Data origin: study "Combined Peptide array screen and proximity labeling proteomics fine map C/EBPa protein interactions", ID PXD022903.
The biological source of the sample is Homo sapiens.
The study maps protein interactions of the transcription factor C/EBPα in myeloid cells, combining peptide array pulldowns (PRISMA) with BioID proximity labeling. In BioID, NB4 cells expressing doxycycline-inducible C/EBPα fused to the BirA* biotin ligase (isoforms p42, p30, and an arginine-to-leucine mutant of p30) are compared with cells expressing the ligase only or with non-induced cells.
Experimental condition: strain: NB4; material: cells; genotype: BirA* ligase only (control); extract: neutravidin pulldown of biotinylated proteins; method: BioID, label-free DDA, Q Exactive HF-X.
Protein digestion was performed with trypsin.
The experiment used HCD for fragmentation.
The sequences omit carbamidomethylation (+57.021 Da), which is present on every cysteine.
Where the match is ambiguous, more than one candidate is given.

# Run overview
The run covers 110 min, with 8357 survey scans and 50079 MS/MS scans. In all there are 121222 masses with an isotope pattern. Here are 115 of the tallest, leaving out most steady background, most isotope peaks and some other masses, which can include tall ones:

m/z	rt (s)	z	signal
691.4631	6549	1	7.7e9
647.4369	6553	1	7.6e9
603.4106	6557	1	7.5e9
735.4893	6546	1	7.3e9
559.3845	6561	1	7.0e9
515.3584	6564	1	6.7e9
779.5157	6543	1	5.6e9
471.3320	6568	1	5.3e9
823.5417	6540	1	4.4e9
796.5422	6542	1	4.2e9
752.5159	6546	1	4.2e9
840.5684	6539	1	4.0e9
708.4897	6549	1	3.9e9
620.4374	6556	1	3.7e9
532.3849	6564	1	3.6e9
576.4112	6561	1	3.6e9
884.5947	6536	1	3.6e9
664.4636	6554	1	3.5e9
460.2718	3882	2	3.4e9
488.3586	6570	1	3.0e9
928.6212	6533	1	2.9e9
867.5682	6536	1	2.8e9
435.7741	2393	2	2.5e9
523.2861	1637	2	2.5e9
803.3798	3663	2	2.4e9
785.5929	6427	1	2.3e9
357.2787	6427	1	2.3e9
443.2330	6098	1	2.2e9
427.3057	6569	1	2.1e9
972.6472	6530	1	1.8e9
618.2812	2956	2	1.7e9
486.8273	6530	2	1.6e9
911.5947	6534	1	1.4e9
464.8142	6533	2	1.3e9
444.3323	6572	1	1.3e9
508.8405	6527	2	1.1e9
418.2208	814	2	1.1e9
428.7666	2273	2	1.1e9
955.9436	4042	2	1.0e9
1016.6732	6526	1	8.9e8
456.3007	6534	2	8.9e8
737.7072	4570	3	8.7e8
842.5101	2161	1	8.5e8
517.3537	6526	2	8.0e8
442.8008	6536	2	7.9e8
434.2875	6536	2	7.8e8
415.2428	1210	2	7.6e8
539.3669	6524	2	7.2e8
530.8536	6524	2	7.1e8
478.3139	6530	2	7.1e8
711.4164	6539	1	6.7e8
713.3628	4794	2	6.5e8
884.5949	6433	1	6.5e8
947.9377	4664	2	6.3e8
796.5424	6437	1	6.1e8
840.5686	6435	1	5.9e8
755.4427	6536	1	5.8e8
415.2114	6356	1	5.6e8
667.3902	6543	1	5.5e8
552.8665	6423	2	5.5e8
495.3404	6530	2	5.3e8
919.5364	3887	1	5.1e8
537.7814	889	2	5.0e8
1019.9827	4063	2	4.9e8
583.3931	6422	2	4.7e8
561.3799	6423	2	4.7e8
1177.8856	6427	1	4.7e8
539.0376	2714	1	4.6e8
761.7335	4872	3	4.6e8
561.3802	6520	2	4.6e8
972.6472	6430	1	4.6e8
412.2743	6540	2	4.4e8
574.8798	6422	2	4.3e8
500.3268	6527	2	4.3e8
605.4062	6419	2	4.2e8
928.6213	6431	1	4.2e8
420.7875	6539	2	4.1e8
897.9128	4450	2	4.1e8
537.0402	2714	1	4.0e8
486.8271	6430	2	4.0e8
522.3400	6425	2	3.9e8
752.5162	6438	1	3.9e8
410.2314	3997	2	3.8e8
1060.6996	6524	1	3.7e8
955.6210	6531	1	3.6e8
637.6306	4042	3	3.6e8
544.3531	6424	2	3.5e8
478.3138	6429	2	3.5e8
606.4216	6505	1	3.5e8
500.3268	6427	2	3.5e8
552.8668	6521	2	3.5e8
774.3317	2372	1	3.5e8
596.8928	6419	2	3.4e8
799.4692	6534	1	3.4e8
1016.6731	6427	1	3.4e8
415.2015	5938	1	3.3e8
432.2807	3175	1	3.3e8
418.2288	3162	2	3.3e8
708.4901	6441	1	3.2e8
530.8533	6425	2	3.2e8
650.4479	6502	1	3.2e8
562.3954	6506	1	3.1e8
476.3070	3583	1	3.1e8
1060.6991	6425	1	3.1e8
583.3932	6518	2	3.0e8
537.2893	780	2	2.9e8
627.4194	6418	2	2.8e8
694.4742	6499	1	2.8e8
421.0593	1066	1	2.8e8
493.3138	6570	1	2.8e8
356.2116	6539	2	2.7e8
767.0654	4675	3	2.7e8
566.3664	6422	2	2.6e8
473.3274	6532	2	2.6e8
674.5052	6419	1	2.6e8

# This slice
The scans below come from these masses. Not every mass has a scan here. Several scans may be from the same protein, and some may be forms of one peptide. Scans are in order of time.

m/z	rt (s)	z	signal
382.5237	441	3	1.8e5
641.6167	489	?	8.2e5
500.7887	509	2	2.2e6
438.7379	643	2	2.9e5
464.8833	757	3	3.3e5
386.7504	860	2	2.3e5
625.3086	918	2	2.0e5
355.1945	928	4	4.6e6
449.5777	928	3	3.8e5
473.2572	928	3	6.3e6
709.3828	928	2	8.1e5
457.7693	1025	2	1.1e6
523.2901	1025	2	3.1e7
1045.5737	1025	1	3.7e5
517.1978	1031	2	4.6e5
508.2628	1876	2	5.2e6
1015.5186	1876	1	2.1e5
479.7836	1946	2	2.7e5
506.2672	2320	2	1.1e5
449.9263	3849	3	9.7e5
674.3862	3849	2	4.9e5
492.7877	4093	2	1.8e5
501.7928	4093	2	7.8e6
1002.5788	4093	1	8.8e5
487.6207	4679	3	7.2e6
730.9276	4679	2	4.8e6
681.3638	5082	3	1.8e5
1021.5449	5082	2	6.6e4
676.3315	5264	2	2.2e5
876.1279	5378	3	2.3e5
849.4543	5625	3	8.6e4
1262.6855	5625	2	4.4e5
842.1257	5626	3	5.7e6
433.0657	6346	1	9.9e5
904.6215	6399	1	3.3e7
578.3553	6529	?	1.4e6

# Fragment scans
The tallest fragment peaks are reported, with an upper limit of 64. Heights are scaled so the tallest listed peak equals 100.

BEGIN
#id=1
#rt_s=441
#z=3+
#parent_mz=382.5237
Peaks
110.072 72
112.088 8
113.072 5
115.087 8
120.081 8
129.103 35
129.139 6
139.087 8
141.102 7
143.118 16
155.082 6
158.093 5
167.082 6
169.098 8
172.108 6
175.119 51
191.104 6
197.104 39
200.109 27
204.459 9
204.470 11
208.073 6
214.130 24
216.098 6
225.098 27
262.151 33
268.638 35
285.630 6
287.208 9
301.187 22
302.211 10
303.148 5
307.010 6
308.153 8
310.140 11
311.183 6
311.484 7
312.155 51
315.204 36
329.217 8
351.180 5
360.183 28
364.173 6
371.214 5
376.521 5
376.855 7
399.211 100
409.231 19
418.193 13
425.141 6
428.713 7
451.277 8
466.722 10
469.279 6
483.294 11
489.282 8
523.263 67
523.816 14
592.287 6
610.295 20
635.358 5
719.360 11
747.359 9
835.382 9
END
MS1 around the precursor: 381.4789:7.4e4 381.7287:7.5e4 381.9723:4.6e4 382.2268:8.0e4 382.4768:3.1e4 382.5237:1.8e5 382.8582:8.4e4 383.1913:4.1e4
Call: GRPPDSHHSR
Confidence: almost certain, 99%
Source protein: Serine/arginine-rich splicing factor 2 (SRSF2, Q01130)
Ions assigned: Imm-H at 110.072, Imm-R-NH3 at 112.088, y1-NH3 at 158.093, y1 at 175.119, y3-H2O^2 at 191.104, b2-NH3 at 197.104, y3^2 at 200.109, b2 at 214.130, internal SH at 225.098, y2 at 262.151, y4^2 at 268.638, y5-H2O^2 at 303.148, internal PPD at 310.140, b3 at 311.183, y8^3 at 311.484, y5^2 at 312.155, p-H2O^3 at 376.521, p-H2O^3 13C at 376.855, y3 at 399.211, y7^2 at 418.193, y8^2 at 466.722, b5 at 523.263, b6-H2O at 592.287, b6 at 610.295, a7 at 719.360, b7 at 747.359, y7 at 835.382

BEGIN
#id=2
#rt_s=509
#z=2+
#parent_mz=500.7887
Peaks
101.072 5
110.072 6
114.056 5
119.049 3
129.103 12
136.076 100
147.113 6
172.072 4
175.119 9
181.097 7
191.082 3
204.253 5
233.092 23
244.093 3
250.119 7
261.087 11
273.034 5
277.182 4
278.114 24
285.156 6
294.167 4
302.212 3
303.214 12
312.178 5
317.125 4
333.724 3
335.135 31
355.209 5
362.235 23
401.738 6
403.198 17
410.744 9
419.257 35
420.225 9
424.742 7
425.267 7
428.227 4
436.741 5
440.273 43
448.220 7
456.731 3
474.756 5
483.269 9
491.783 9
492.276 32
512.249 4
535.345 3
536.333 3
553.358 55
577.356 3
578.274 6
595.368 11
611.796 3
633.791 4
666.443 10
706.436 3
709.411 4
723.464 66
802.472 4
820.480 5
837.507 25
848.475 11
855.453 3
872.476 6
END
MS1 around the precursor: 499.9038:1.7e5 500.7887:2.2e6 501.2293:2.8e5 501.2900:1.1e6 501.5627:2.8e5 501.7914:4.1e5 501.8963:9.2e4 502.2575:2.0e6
Call: YNGLIHRK
Confidence: almost certain, 99%
Source protein: Large ribosomal subunit protein eL28 (RPL28, P46779)
Ions assigned: Imm-H at 110.072, y1-H2O at 129.103, Imm-Y at 136.076, y1 at 147.113, internal NG at 172.072, a2 at 250.119, b2-NH3 at 261.087, y4^2 at 277.182, b2 at 278.114, internal NGL at 285.156, internal HR at 294.167, y2 at 303.214, b3-H2O at 317.125, y5^2 at 333.724, b3 at 335.135, y6^2 at 362.235, y7-NH3^2 at 410.744, y7^2 at 419.257, a4 at 420.225, y3 at 440.273, b4 at 448.220, p-H2O^2 at 491.783, p-NH3^2 at 492.276, y4-H2O at 535.345, y4-NH3 at 536.333, y4 at 553.358, y5 at 666.443, y6-NH3 at 706.436, y6 at 723.464, y7-NH3 at 820.480, y7 at 837.507

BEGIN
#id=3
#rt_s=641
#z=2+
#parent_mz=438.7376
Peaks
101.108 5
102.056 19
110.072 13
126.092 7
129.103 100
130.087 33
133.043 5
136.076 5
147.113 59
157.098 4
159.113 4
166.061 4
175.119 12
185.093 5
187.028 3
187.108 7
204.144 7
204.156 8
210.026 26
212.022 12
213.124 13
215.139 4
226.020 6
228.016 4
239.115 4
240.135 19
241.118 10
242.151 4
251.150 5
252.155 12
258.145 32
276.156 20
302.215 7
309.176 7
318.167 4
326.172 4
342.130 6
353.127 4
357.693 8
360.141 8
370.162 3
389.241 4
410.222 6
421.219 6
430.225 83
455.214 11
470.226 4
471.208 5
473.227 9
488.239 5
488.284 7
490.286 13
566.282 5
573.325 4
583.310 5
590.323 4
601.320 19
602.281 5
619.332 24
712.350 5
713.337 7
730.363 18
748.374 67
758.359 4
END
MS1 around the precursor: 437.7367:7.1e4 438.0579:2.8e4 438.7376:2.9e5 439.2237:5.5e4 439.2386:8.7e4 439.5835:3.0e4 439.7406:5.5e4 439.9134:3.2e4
Call: KEETIEK
Confidence: almost certain, 98%
Source protein: Large ribosomal subunit protein uL24 (RPL26, P61254)
Ions assigned: a1 at 101.108, Imm-E at 102.056, y1-H2O at 129.103, y1-NH3 at 130.087, y1 at 147.113, internal TI at 215.139, b2-H2O at 240.135, b2-NH3 at 241.118, b2 at 258.145, y2 at 276.156, internal EET-H2O at 342.130, internal EET at 360.141, b3-NH3 at 370.162, y3 at 389.241, p-NH3^2 at 430.225, b4-H2O at 470.226, b4-NH3 at 471.208, internal EETI at 473.227, b4 at 488.239, y4 at 490.286, a5 at 573.325, b5-H2O at 583.310, b5 at 601.320, y5 at 619.332, b6-H2O at 712.350, b6-NH3 at 713.337, b6 at 730.363, y6 at 748.374

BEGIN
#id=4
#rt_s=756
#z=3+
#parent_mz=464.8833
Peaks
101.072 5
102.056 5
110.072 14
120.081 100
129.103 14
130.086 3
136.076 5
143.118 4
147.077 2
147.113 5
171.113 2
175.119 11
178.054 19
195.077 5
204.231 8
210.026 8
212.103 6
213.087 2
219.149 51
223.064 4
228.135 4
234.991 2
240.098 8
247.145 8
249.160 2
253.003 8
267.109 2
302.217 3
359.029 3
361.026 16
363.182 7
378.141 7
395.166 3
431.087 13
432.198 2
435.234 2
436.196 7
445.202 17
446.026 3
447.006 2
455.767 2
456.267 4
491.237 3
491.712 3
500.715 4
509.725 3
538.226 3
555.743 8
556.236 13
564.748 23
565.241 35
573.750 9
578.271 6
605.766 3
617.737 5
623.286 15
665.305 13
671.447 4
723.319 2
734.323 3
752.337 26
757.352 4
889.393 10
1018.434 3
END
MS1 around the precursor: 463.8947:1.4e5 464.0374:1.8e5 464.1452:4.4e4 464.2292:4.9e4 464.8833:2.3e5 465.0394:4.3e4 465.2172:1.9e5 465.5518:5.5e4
Call: FVQEHSSSQGMR
Confidence: almost certain, 99%
Source protein: RecQ-like DNA helicase BLM (BLM, P54132)
Ions assigned: Imm-Q at 101.072, Imm-E at 102.056, Imm-H at 110.072, Imm-F at 120.081, y1 at 175.119, a2 at 219.149, internal VQ at 228.135, b2 at 247.145, internal EH at 267.109, y3 at 363.182, internal QEH at 395.166, y8-H2O^2 at 436.196, y8^2 at 445.202, y4 at 491.237, y9-H2O^2 at 500.715, y9^2 at 509.725, y10-H2O^2 at 564.748, y10-NH3^2 at 565.241, y10^2 at 573.750, y5 at 578.271, y11^2 at 623.286, y6 at 665.305, y7-H2O at 734.323, y7 at 752.337, y8 at 889.393, y9 at 1018.434

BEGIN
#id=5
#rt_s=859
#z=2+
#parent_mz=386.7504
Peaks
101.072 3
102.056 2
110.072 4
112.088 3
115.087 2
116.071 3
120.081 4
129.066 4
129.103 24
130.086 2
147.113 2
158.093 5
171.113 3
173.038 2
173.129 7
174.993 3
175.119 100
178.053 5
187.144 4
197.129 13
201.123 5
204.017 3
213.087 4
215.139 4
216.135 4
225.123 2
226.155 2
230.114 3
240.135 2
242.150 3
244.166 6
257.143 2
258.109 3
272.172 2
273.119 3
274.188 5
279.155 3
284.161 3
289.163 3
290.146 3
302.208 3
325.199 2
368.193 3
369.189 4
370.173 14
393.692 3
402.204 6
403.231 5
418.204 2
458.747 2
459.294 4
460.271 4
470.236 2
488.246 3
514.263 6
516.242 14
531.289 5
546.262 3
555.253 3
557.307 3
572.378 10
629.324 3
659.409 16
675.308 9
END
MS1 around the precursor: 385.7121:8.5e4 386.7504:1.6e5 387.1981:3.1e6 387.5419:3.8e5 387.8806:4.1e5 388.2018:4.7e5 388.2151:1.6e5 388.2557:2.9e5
Call: LSLSKPK
Confidence: highly likely, 90%
Source protein: RecQ-like DNA helicase BLM (BLM, P54132)
Ions assigned: y1-H2O at 129.103, y1-NH3 at 130.086, y1 at 147.113, a2 at 173.129, b2 at 201.123, y2-H2O at 226.155, y2 at 244.166, y4 at 459.294, y5 at 572.378, y6 at 659.409

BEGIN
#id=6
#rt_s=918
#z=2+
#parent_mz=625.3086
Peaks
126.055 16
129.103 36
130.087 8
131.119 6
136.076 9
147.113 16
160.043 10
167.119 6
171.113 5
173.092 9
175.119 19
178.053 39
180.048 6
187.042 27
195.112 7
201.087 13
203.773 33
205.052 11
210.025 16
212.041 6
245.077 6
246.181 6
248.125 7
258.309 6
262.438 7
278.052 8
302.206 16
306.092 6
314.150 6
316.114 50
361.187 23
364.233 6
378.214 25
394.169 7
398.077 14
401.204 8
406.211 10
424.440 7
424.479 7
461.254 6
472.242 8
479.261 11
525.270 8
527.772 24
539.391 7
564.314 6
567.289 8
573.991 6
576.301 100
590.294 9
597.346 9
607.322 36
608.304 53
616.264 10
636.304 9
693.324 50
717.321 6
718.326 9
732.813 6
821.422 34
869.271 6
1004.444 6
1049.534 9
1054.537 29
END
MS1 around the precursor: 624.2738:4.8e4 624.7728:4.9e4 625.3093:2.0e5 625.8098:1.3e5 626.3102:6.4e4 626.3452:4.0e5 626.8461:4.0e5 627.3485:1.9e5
Call: AEDIKGTECVK
Confidence: almost certain, 99%
Source protein: Zinc finger RNA-binding protein (ZFR, Q96KR1)
Ions assigned: y1-H2O at 129.103, y1-NH3 at 130.087, y1 at 147.113, a2 at 173.092, b2 at 201.087, y2 at 246.181, b3 at 316.114, y3 at 406.211, y9^2 at 525.270, y5 at 636.304, y6 at 693.324, y7 at 821.422, b9 at 1004.444, y9 at 1049.534

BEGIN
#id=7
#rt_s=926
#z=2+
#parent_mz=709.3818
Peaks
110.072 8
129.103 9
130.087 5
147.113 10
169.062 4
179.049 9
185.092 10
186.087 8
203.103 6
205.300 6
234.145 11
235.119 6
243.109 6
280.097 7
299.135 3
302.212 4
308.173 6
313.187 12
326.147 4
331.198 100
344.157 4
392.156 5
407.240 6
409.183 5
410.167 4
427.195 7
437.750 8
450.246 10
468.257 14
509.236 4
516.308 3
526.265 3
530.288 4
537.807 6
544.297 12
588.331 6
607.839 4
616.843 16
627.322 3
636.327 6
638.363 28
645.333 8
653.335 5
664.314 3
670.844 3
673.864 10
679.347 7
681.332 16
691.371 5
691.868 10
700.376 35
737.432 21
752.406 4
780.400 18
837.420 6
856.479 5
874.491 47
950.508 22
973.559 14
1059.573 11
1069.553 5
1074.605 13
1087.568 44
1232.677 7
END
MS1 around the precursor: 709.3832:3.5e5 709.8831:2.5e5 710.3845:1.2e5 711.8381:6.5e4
Call: ANGTTVHVGIHPSK
Confidence: almost certain, 99%
Source protein: Large ribosomal subunit protein uL24 (RPL26, P61254) (or a close relative)
Ions assigned: Imm-H at 110.072, y1-H2O at 129.103, y1-NH3 at 130.087, y1 at 147.113, b2-NH3 at 169.062, internal PS at 185.092, b2 at 186.087, internal TT at 203.103, y2 at 234.145, internal HP at 235.119, b3 at 243.109, internal GIH at 308.173, y3-H2O at 313.187, b4-H2O at 326.147, y3 at 331.198, b4 at 344.157, internal HVGI at 407.240, b5-H2O at 427.195, y8^2 at 437.750, y4-H2O at 450.246, y4 at 468.257, b6-H2O at 526.265, y10^2 at 537.807, y11^2 at 588.331, y12-H2O^2 at 607.839, y12^2 at 616.843, b13-H2O^2 at 627.322, b13^2 at 636.327, y6 at 638.363, a7 at 653.335, y13^2 at 673.864, b7 at 681.332, p-H2O^2 at 700.376, y7 at 737.432, a8 at 752.406, b8 at 780.400, b9 at 837.420, y8-H2O at 856.479, y8 at 874.491, b10 at 950.508, y9 at 973.559, a11 at 1059.573, b11-H2O at 1069.553, y10 at 1074.605, b11 at 1087.568, y12 at 1232.677

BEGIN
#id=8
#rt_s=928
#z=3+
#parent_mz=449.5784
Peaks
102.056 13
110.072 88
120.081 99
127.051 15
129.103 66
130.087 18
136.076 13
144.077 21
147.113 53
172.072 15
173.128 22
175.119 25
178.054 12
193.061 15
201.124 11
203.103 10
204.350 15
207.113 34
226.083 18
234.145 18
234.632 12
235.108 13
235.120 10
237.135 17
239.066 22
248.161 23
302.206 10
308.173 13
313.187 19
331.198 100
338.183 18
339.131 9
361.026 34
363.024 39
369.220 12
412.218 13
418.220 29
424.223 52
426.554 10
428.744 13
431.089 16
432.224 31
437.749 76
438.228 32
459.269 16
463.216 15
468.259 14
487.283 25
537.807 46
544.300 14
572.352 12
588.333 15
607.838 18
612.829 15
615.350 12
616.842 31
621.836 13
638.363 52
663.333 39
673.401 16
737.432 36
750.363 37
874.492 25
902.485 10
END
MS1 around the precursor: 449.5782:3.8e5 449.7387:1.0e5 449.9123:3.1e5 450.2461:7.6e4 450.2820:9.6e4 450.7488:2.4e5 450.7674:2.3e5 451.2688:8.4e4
Relative to scan 7, this peptide measures about 71.04 Da lighter. The two peak together, so the shorter may have broken off the longer in the ion source. The peaks in common include that scan's y4, y6, y7, y8, y8^2, y10^2, y11^2 and y12^2. Shifted by that mass: scan 7's b3 to 172.072 (b2 here).
Call: NGTTVHVGIHPSK
Confidence: almost certain, 99%
Source protein: Large ribosomal subunit protein uL24 (RPL26, P61254) (or a close relative)
Ions assigned: Imm-H at 110.072, y1-H2O at 129.103, y1-NH3 at 130.087, a2 at 144.077, y1 at 147.113, b2 at 172.072, internal TV-CO at 173.128, internal TV at 201.124, internal TT at 203.103, y2 at 234.145, y4^2 at 234.632, internal HP at 235.120, internal VH at 237.135, internal GIH at 308.173, y3-H2O at 313.187, y3 at 331.198, internal TVH at 338.183, y7^2 at 369.220, y8-H2O^2 at 428.744, y8^2 at 437.749, y4 at 468.259, y9^2 at 487.283, y10^2 at 537.807, y11^2 at 588.333, y12-H2O^2 at 607.838, y12^2 at 616.842, y6 at 638.363, y7 at 737.432, y8 at 874.492

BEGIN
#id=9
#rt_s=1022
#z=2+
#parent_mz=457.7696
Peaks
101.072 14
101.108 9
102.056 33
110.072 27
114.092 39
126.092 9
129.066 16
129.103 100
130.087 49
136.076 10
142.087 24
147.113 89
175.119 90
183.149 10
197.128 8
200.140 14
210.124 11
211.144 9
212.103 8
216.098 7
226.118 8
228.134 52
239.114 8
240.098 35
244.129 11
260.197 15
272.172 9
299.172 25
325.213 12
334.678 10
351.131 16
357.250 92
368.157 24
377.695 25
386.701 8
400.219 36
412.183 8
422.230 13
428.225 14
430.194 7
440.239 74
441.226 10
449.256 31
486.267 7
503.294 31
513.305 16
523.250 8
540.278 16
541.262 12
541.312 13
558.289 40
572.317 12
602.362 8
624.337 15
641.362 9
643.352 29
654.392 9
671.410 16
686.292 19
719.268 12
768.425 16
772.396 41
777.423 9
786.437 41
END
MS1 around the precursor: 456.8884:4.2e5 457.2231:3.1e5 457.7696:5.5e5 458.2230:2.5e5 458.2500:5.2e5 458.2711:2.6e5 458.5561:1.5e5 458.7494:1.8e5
Call: KDNTVPLK
Confidence: almost certain, 99%
Source protein: Bifunctional ligase/repressor BirA (birA, P06709, Escherichia coli), a common contaminant
Ions assigned: a1 at 101.108, y1-H2O at 129.103, y1-NH3 at 130.087, y1 at 147.113, b2-H2O at 226.118, b2 at 244.129, y2 at 260.197, y3 at 357.250, p-NH3^2 at 449.256, b5-H2O at 540.278, b5-NH3 at 541.262, b5 at 558.289, y6 at 671.410, b7 at 768.425, y7 at 786.437
Probably mixed in: KGDECELLGHSK/3 at m/z 458.22, with y4 at 428.225, b4 at 430.194, y5 at 541.312, y6 at 654.392, b6 at 719.268

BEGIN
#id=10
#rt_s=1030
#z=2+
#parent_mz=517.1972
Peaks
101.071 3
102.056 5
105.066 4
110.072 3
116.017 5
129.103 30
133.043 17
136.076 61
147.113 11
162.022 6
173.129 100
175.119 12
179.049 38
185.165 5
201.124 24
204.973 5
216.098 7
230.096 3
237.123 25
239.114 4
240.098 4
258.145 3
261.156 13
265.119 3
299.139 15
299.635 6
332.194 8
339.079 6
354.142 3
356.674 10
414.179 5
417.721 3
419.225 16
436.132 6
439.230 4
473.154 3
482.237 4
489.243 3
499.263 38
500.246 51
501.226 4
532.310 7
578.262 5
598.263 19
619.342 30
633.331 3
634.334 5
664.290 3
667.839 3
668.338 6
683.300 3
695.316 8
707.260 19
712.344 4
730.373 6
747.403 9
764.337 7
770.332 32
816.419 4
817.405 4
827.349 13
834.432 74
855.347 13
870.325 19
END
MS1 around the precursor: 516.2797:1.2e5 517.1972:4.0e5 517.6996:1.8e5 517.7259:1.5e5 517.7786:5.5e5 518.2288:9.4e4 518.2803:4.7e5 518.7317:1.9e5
Call: YYRDPCC
Confidence: highly likely, 95%
Ions assigned: Imm-C(cam) at 133.043, Imm-Y at 136.076, y1 at 179.049, a2 at 299.139, b4^2 at 299.635, y2 at 339.079, y3 at 436.132, b4 at 598.263, b5 at 695.316, y5 at 707.260, a6 at 827.349, b6 at 855.347, y6 at 870.325

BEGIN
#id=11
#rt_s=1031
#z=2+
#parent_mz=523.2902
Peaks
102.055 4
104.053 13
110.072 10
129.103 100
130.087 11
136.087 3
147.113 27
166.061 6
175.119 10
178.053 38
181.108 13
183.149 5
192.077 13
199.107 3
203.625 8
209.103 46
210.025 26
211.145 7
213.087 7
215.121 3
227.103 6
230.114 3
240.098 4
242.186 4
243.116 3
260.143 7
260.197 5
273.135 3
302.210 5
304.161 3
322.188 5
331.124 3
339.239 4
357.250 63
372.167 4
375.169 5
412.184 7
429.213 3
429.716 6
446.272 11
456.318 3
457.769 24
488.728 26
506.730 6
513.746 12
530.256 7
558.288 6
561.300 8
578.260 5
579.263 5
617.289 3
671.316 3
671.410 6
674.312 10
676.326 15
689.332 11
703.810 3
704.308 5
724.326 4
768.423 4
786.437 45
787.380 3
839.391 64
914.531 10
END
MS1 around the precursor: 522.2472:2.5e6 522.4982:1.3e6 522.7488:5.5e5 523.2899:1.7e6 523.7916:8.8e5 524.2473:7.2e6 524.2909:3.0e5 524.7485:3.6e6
Against scan 9, the neutral mass is about 131.04 Da heavier. Shared peaks include that scan's y1, y2, y3, y6 and y7. Moved by the same mass: that scan's b2 to 375.169 (b3 here), b5 to 689.332 (b6 here).
Call: MKDNTVPLK
Confidence: almost certain, 99%
Source protein: Bifunctional ligase/repressor BirA (birA, P06709, Escherichia coli), a common contaminant
Ions assigned: Imm-M at 104.053, y1-H2O at 129.103, y1-NH3 at 130.087, y1 at 147.113, y2-H2O at 242.186, b2-NH3 at 243.116, b2 at 260.143, y2 at 260.197, internal DNT at 331.124, y3-H2O at 339.239, y3 at 357.250, b3 at 375.169, y4 at 456.318, y8^2 at 457.769, b6-H2O at 671.316, y6 at 671.410, b6 at 689.332, y7-H2O at 768.423, y7 at 786.437, y8 at 914.531

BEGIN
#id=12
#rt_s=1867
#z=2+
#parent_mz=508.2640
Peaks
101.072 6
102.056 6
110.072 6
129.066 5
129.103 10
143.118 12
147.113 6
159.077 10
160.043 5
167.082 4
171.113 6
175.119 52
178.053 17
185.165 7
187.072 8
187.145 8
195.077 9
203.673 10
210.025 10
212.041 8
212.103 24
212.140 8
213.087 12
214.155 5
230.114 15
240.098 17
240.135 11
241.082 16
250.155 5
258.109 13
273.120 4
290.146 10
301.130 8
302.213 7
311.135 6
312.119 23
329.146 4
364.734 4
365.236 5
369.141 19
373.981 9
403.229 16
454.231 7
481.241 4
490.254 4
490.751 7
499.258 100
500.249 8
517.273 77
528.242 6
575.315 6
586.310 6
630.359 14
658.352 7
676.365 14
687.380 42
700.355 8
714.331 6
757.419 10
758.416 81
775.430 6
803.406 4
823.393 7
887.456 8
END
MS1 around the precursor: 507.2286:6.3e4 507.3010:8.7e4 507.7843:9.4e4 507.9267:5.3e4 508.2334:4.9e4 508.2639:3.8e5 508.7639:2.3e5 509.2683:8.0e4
Call: QEAGINLDR
Confidence: almost certain, 99%
Source protein: Bifunctional ligase/repressor BirA (birA, P06709, Escherichia coli), a common contaminant
Ions assigned: a1 at 101.072, Imm-E at 102.056, internal AG at 129.066, internal GI-CO at 143.118, internal GI at 171.113, y1 at 175.119, a2 at 230.114, b2-H2O at 240.098, b2-NH3 at 241.082, b2 at 258.109, y2-NH3 at 273.120, y2 at 290.146, b3-H2O at 311.135, b3-NH3 at 312.119, b3 at 329.146, b4-NH3 at 369.141, y3 at 403.229, b5-H2O at 481.241, b5 at 499.258, y4-NH3 at 500.249, y4 at 517.273, y5 at 630.359, y6 at 687.380, y7 at 758.416, b8-H2O at 823.393, y8 at 887.456

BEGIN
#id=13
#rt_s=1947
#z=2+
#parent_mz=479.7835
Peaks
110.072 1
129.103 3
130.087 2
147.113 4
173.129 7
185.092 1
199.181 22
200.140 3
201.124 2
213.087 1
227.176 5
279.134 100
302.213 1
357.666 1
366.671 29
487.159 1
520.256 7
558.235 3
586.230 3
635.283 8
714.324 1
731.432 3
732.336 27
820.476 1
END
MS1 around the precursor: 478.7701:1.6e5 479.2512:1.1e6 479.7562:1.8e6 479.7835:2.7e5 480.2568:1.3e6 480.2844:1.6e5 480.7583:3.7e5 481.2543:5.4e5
Call: NLDKDILK
Confidence: highly likely, 90%
Source protein: Zinc-regulated GTPase metalloprotein activator 1E (ZNG1E, Q5RIA9) (or a close relative)
Ions assigned: y1-H2O at 129.103, y1-NH3 at 130.087, y1 at 147.113, a2 at 200.140, y6 at 731.432

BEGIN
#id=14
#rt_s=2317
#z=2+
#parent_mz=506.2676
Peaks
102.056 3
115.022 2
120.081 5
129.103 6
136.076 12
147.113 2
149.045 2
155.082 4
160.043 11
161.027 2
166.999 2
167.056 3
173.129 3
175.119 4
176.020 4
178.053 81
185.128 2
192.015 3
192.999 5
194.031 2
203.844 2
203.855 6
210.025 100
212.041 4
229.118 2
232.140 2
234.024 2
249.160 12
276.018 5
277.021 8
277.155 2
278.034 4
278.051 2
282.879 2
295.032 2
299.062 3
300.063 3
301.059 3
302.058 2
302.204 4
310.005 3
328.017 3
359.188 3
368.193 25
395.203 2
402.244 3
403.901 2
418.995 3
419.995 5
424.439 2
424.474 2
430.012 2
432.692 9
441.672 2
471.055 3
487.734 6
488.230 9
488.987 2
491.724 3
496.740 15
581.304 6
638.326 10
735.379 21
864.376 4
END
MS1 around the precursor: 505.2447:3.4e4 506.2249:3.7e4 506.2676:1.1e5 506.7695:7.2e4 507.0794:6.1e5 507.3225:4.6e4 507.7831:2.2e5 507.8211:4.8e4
Call: LYPGSVYGR
Confidence: almost certain, 99%
Source protein: Structural maintenance of chromosomes protein 1A (SMC1A, Q14683)
Ions assigned: Imm-Y at 136.076, y1 at 175.119, y2 at 232.140, a2 at 249.160, b2 at 277.155, y7-H2O^2 at 359.188, y7^2 at 368.193, y3 at 395.203, y5 at 581.304, y6 at 638.326, y7 at 735.379

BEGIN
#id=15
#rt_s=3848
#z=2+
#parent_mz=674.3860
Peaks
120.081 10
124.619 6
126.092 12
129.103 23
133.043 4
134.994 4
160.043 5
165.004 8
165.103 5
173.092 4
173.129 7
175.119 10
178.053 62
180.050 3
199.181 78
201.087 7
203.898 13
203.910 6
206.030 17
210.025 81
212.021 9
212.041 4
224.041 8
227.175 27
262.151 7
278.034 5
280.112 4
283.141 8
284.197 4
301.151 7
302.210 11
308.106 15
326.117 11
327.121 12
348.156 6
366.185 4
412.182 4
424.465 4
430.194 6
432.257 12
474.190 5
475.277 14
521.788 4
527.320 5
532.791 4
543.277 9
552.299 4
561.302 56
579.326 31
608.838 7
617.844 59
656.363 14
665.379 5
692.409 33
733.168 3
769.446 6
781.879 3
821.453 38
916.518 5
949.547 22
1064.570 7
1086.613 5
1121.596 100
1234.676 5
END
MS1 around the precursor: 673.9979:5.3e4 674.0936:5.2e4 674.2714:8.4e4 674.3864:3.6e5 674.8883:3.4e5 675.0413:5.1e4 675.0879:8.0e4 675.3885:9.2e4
Call: IIGDKEIFGISR
Confidence: almost certain, 99%
Source protein: Bifunctional ligase/repressor BirA (birA, P06709, Escherichia coli), a common contaminant
Ions assigned: Imm-F at 120.081, y1 at 175.119, a2 at 199.181, b2 at 227.175, y2 at 262.151, b3 at 284.197, internal GDK at 301.151, internal GDKE at 430.194, y4 at 432.257, y8^2 at 475.277, b5 at 527.320, y9^2 at 532.791, y10-H2O^2 at 552.299, y10^2 at 561.302, y5 at 579.326, y11-H2O^2 at 608.838, y11^2 at 617.844, b6 at 656.363, p-H2O^2 at 665.379, y6 at 692.409, b7 at 769.446, y7 at 821.453, b8 at 916.518, y8 at 949.547, y9 at 1064.570, b10 at 1086.613, y10 at 1121.596, y11 at 1234.676

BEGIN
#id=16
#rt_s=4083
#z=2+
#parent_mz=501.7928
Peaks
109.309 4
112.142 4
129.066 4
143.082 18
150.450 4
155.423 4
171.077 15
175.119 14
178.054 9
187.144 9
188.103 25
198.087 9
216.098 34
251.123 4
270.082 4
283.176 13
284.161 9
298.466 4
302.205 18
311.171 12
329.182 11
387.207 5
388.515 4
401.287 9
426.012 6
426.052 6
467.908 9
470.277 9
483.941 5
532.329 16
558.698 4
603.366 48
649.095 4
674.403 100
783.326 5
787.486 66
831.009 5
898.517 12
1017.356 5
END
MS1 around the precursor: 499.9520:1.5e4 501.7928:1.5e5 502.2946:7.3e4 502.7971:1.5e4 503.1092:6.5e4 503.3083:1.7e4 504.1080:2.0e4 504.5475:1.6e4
Call: NTLAAMLIR
Confidence: almost certain, 99%
Source protein: Bifunctional ligase/repressor BirA (birA, P06709, Escherichia coli), a common contaminant
Ions assigned: internal AA at 143.082, y1 at 175.119, a2 at 188.103, b2-H2O at 198.087, b2 at 216.098, b3-H2O at 311.171, b3 at 329.182, internal LAAM at 387.207, y3 at 401.287, y4 at 532.329, y5 at 603.366, y6 at 674.403, y7 at 787.486

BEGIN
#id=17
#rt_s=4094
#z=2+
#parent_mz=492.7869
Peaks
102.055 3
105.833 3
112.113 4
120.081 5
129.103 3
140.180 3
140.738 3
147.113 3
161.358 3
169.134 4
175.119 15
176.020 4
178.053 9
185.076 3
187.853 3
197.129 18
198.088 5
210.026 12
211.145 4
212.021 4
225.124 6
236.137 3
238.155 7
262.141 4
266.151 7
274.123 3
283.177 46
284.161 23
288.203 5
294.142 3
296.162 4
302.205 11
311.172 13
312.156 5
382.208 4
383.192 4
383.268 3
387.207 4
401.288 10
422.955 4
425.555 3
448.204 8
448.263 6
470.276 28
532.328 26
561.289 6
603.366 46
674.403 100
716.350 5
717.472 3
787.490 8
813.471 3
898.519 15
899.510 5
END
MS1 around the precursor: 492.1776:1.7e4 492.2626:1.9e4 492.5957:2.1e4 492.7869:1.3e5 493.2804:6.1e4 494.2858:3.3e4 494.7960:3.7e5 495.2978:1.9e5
Compared with scan 16, the neutral mass is about 18.01 Da lighter. Shared peaks include scan 16's y1, y3, y4, y5, y6 and y7. Moved by the same mass: scan 16's b2 to 198.088, b3 to 311.172.
Call: NT(-h2o)LAAMLIR
Confidence: highly likely, 90%
Source protein: Bifunctional ligase/repressor BirA (birA, P06709, Escherichia coli), a common contaminant
Ions assigned: internal T(-h2o)L-CO at 169.134, y1 at 175.119, internal T(-h2o)L at 197.129, b2 at 198.088, internal AAM at 274.123, a3 at 283.177, y2 at 288.203, b3-NH3 at 294.142, b3 at 311.172, b4 at 382.208, internal LAAM at 387.207, y3 at 401.288, y4 at 532.328, y5 at 603.366, y6 at 674.403, y7 at 787.490

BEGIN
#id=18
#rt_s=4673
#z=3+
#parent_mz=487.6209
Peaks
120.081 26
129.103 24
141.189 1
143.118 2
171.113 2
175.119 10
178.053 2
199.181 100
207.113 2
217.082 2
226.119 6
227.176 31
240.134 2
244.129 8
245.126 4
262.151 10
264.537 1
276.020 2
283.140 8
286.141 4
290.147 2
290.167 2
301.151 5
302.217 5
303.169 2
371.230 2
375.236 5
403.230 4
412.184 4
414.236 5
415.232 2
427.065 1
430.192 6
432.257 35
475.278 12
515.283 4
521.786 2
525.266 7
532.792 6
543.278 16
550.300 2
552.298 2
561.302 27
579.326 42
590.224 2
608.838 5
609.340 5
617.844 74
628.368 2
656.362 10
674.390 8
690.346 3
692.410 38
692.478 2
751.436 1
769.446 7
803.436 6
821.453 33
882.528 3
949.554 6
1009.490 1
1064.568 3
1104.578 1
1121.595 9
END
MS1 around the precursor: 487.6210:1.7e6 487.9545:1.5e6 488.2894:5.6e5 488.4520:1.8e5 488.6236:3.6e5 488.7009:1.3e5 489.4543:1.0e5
Relative to scan 15, this peptide measures about 113.08 Da heavier. The peaks in common include scan 15's y7, y8, y8^2, y9, y9^2, y10, y10^2 and y11^2. Shifted by that mass: that scan's b6 to 769.446 (b7 here), b7 to 882.528 (b8 here).
Call: LIIGDKEIFGISR
Confidence: almost certain, 99%
Source protein: Bifunctional ligase/repressor BirA (birA, P06709, Escherichia coli), a common contaminant
Ions assigned: Imm-F at 120.081, internal IG-CO at 143.118, internal IG at 171.113, y1 at 175.119, a2 at 199.181, b2 at 227.176, internal DK at 244.129, y2-NH3 at 245.126, y2 at 262.151, internal IGD at 286.141, y5^2 at 290.167, internal GDK at 301.151, internal KEI at 371.230, y3 at 375.236, internal IGDK at 414.236, y4-NH3 at 415.232, internal GDKE at 430.192, y4 at 432.257, y8^2 at 475.278, y9^2 at 532.792, y10-H2O^2 at 552.298, y10^2 at 561.302, y5 at 579.326, y11-H2O^2 at 608.838, y11-H2O^2 13C at 609.340, y11^2 at 617.844, y12^2 at 674.390, y6 at 692.410, b7-H2O at 751.436, b7 at 769.446, y7-H2O at 803.436, y7 at 821.453, b8 at 882.528, y8 at 949.554, y9 at 1064.568, y10-NH3 at 1104.578, y10 at 1121.595

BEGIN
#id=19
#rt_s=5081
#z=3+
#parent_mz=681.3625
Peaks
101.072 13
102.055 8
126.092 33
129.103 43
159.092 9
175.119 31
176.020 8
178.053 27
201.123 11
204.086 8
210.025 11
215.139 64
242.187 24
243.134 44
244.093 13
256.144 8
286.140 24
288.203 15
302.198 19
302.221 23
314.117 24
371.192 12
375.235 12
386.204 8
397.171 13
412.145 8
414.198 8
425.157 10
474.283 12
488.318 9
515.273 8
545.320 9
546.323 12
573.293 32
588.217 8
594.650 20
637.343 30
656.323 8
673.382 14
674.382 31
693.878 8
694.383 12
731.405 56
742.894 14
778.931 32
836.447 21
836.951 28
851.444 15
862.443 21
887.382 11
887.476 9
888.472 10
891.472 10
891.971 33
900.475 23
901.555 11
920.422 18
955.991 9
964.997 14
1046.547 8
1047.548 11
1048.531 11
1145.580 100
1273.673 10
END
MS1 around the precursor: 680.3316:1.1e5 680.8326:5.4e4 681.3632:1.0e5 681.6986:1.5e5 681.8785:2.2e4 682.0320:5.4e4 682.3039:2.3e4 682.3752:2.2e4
Call: LEQDGIIKPWMGGEISLR
Confidence: almost certain, 99%
Source protein: Bifunctional ligase/repressor BirA (birA, P06709, Escherichia coli), a common contaminant
Ions assigned: Imm-Q at 101.072, Imm-E at 102.055, Imm-W at 159.092, y1 at 175.119, internal IS at 201.123, a2 at 215.139, internal IK at 242.187, b2 at 243.134, internal QD at 244.093, internal DGI at 286.140, y2 at 288.203, b3 at 371.192, y3 at 375.235, internal QDGI at 414.198, y4 at 488.318, y10^2 at 573.293, y11^2 at 637.343, b6 at 656.323, y6 at 674.382, y12^2 at 693.878, y12^2 13C at 694.383, y7 at 731.405, y14^2 at 778.931, y15^2 at 836.447, y15^2 13C at 836.951, y8 at 862.443, y16-H2O^2 at 891.472, y16-NH3^2 at 891.971, y16^2 at 900.475, y17-H2O^2 at 955.991, y17^2 at 964.997, y9 at 1048.531, y10 at 1145.580, y11 at 1273.673

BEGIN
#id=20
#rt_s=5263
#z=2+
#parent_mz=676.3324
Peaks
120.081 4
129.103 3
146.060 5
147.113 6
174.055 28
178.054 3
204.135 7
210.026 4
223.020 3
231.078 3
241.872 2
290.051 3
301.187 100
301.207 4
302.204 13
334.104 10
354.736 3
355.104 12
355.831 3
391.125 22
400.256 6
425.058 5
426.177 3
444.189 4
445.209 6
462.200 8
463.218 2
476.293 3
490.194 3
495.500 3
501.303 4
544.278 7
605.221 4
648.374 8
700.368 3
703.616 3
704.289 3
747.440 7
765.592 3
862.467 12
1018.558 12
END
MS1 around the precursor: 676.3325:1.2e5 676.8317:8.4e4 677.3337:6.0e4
Call: DW(diox)GVDVFTVPGK
Confidence: highly likely, 90%
Source protein: Bifunctional ligase/repressor BirA (birA, P06709, Escherichia coli), a common contaminant
Ions assigned: Imm-F at 120.081, y1-H2O at 129.103, y1 at 147.113, y2 at 204.135, y3 at 301.187, b2 at 334.104, b3 at 391.125, y4 at 400.256, a4 at 462.200, internal DVFT at 463.218, b4 at 490.194, y5 at 501.303, b5 at 605.221, y6 at 648.374, b6 at 704.289, y7 at 747.440, y8 at 862.467, y10 at 1018.558

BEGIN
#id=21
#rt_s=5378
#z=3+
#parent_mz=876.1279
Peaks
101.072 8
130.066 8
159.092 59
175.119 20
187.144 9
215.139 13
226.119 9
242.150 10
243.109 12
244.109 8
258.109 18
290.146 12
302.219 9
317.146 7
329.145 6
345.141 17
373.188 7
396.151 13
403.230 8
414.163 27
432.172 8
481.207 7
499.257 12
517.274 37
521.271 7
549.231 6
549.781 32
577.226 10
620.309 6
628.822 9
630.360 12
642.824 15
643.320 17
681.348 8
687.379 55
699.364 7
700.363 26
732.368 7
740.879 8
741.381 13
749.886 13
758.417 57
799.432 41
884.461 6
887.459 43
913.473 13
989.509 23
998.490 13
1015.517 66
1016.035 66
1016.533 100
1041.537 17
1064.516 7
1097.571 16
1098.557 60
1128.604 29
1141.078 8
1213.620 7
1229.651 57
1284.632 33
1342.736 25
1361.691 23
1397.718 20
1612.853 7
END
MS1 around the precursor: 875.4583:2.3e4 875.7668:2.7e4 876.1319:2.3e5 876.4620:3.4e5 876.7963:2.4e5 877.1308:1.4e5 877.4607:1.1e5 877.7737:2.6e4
Relative to scan 12, this peptide measures about 1610.85 Da heavier. The peaks in common include that scan's y1, y2, y3, y4, y5, y6, y7 and y8.
Call: RVEESVVNQGWITLQEAGINLDR
Confidence: almost certain, 99%
Source protein: Bifunctional ligase/repressor BirA (birA, P06709, Escherichia coli), a common contaminant
Ions assigned: Imm-Q at 101.072, Imm-W at 159.092, y1 at 175.119, internal IT-CO at 187.144, internal IT at 215.139, internal LQ at 242.150, internal NQ at 243.109, internal GW at 244.109, internal QE at 258.109, y2 at 290.146, internal QEA at 329.145, y3 at 403.230, y4 at 517.274, b9^2 at 521.271, b10^2 at 549.781, y5 at 630.360, b11^2 at 642.824, b11^2 13C at 643.320, y6 at 687.379, b12^2 at 699.364, b6 at 700.363, b13-H2O^2 at 740.879, b13-H2O^2 13C at 741.381, b13^2 at 749.886, y7 at 758.417, b7 at 799.432, y8 at 887.459, b8 at 913.473, y9-NH3 at 998.490, y9 at 1015.517, b9 at 1041.537, b10 at 1098.557, y10 at 1128.604, y11 at 1229.651, b11 at 1284.632, y12 at 1342.736, b12 at 1397.718

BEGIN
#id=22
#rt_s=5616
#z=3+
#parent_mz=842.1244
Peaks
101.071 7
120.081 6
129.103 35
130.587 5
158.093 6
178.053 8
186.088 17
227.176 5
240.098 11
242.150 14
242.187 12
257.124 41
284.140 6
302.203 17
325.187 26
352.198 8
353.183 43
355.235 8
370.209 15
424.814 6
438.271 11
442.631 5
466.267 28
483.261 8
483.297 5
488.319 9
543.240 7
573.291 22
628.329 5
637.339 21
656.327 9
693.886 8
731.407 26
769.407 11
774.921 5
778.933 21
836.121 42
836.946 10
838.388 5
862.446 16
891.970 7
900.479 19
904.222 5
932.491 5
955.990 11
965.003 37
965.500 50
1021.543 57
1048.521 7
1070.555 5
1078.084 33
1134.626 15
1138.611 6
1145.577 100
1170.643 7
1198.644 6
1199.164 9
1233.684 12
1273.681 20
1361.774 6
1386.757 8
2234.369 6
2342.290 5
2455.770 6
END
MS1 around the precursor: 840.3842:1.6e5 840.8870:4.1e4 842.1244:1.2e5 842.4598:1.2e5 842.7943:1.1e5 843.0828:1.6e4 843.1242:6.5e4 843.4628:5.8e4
Compared with scan 19, this peptide measures about 482.29 Da heavier. Recurring here: that scan's y10, y10^2, y11, y11^2, y12^2, y14^2, y16^2 and y17^2. Moved by the same mass: scan 19's b6 to 1138.611 (b11 here).
Call: QGALLLEQDGIIKPWMGGEISLR
Confidence: almost certain, 99%
Source protein: Bifunctional ligase/repressor BirA (birA, P06709, Escherichia coli), a common contaminant
Ions assigned: a1 at 101.071, a2 at 158.093, b2 at 186.088, internal LL at 227.176, b3-NH3 at 240.098, internal GAL at 242.150, internal IK at 242.187, b3 at 257.124, internal PW at 284.140, b4-H2O at 352.198, b4-NH3 at 353.183, internal GALL at 355.235, b4 at 370.209, b5-NH3 at 466.267, b5 at 483.297, y4 at 488.319, y10^2 at 573.291, y11-H2O^2 at 628.329, y11^2 at 637.339, y12^2 at 693.886, y7 at 731.407, y14^2 at 778.933, p-H2O^3 at 836.121, y8 at 862.446, y16-NH3^2 at 891.970, y16^2 at 900.479, y17-H2O^2 at 955.990, y17^2 at 965.003, y17^2 13C at 965.500, y18^2 at 1021.543, y9 at 1048.521, y19^2 at 1078.084, y20^2 at 1134.626, b11 at 1138.611, y10 at 1145.577, y22^2 at 1198.644, b12-H2O at 1233.684, y11 at 1273.681, b13-H2O at 1361.774, y12 at 1386.757

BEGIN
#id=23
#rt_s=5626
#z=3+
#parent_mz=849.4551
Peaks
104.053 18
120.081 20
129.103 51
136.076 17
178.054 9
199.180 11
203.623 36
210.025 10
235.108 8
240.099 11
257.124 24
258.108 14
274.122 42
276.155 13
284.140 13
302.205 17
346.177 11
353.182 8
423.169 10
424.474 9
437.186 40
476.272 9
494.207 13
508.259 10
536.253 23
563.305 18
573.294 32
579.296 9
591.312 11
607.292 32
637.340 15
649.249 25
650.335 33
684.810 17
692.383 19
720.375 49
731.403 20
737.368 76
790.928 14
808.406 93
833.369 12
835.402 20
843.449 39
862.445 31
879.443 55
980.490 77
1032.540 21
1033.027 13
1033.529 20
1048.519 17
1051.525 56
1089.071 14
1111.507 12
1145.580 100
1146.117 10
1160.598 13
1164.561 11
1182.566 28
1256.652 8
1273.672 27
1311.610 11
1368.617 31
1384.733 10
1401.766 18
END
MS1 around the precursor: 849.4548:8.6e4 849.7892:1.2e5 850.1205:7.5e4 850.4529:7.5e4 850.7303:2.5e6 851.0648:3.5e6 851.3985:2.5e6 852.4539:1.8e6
Call: QGALLLEQDGIIKPWMGGEISLR with a sodium ion in place of a proton (+21.982 Da) (unlocalised)
Confidence: about even, 40%
Source protein: Bifunctional ligase/repressor BirA (birA, P06709, Escherichia coli), a common contaminant, if the peptide is right
Ions assigned: Imm-M at 104.053, b3-NH3 at 240.099, b3 at 257.124, b4-NH3 at 353.182, y10^2 at 573.294, y11^2 at 637.340, b13-H2O^2 at 692.383, y7 at 731.403, p-H2O^3 at 843.449, y8 at 862.445, y18^2 at 1032.540, y9 at 1048.519, y19^2 at 1089.071, y10 at 1145.580, b11 at 1160.598, b12-NH3 at 1256.652, b12 at 1273.672, b13-NH3 at 1384.733, b13 at 1401.766

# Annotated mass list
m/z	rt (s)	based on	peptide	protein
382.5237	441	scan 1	GRPPDSHHSR	SRSF2
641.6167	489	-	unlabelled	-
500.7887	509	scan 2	YNGLIHRK	RPL28
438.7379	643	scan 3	KEETIEK	RPL26
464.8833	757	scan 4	FVQEHSSSQGMR	BLM
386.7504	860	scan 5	LSLSKPK	BLM
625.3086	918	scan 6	AEDIKGTECVK	ZFR
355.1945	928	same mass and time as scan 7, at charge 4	ANGTTVHVGIHPSK	RPL26 (or a close relative)
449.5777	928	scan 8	NGTTVHVGIHPSK	RPL26 (or a close relative)
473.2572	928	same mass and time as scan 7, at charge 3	ANGTTVHVGIHPSK	RPL26 (or a close relative)
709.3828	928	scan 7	ANGTTVHVGIHPSK	RPL26 (or a close relative)
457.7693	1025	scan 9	KDNTVPLK	birA of Escherichia coli, a contaminant
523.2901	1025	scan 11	MKDNTVPLK	birA of Escherichia coli, a contaminant
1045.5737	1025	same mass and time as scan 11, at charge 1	MKDNTVPLK	birA of Escherichia coli, a contaminant
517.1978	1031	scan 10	YYRDPCC	-
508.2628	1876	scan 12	QEAGINLDR	birA of Escherichia coli, a contaminant
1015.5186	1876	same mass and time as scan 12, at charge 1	QEAGINLDR	birA of Escherichia coli, a contaminant
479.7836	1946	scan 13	NLDKDILK	ZNG1E (or a close relative)
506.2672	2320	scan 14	LYPGSVYGR	SMC1A
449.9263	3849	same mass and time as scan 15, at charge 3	IIGDKEIFGISR	birA of Escherichia coli, a contaminant
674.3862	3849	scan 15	IIGDKEIFGISR	birA of Escherichia coli, a contaminant
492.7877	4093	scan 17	NT(-h2o)LAAMLIR	birA of Escherichia coli, a contaminant
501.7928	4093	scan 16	NTLAAMLIR	birA of Escherichia coli, a contaminant
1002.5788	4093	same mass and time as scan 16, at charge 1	NTLAAMLIR	birA of Escherichia coli, a contaminant
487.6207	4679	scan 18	LIIGDKEIFGISR	birA of Escherichia coli, a contaminant
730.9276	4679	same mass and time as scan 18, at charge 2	LIIGDKEIFGISR	birA of Escherichia coli, a contaminant
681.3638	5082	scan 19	LEQDGIIKPWMGGEISLR	birA of Escherichia coli, a contaminant
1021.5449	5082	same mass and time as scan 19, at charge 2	LEQDGIIKPWMGGEISLR	birA of Escherichia coli, a contaminant
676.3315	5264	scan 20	DW(diox)GVDVFTVPGK	birA of Escherichia coli, a contaminant
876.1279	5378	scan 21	RVEESVVNQGWITLQEAGINLDR	birA of Escherichia coli, a contaminant
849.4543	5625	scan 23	QGALLLEQDGIIKPWMGGEISLR, carrying a sodium ion in place of a proton (+21.982 Da) at an undetermined site (only a guess)	birA of Escherichia coli, a contaminant, if the peptide is right
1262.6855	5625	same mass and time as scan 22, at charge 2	QGALLLEQDGIIKPWMGGEISLR	birA of Escherichia coli, a contaminant
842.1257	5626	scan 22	QGALLLEQDGIIKPWMGGEISLR	birA of Escherichia coli, a contaminant
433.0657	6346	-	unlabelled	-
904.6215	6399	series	likely a PEG-type polymer or detergent, one of a series with steps of C2H4O	-
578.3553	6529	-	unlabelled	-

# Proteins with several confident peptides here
- Scans 3, 7 and 8: 3 peptides of Large ribosomal subunit protein uL24 (RPL26, P61254). These scans cover residues 90-103 and 136-142 of its 145 residues. 2 of the peptides could also come from a close relative.
- Scans 4 and 5: 2 peptides of RecQ-like DNA helicase BLM (BLM, P54132). These scans cover residues 25-31 and 1087-1098 of its 1417 residues.
- Scans 9, 11, 12, 15, 16, 17, 18, 19, 20, 21 and 22: 10 peptides of Bifunctional ligase/repressor BirA (birA, P06709, Escherichia coli), a common contaminant. These scans cover residues 1-9, 45-56, 213-244, 278-290 and 295-317 of its 321 residues. Scan 23 may belong here too.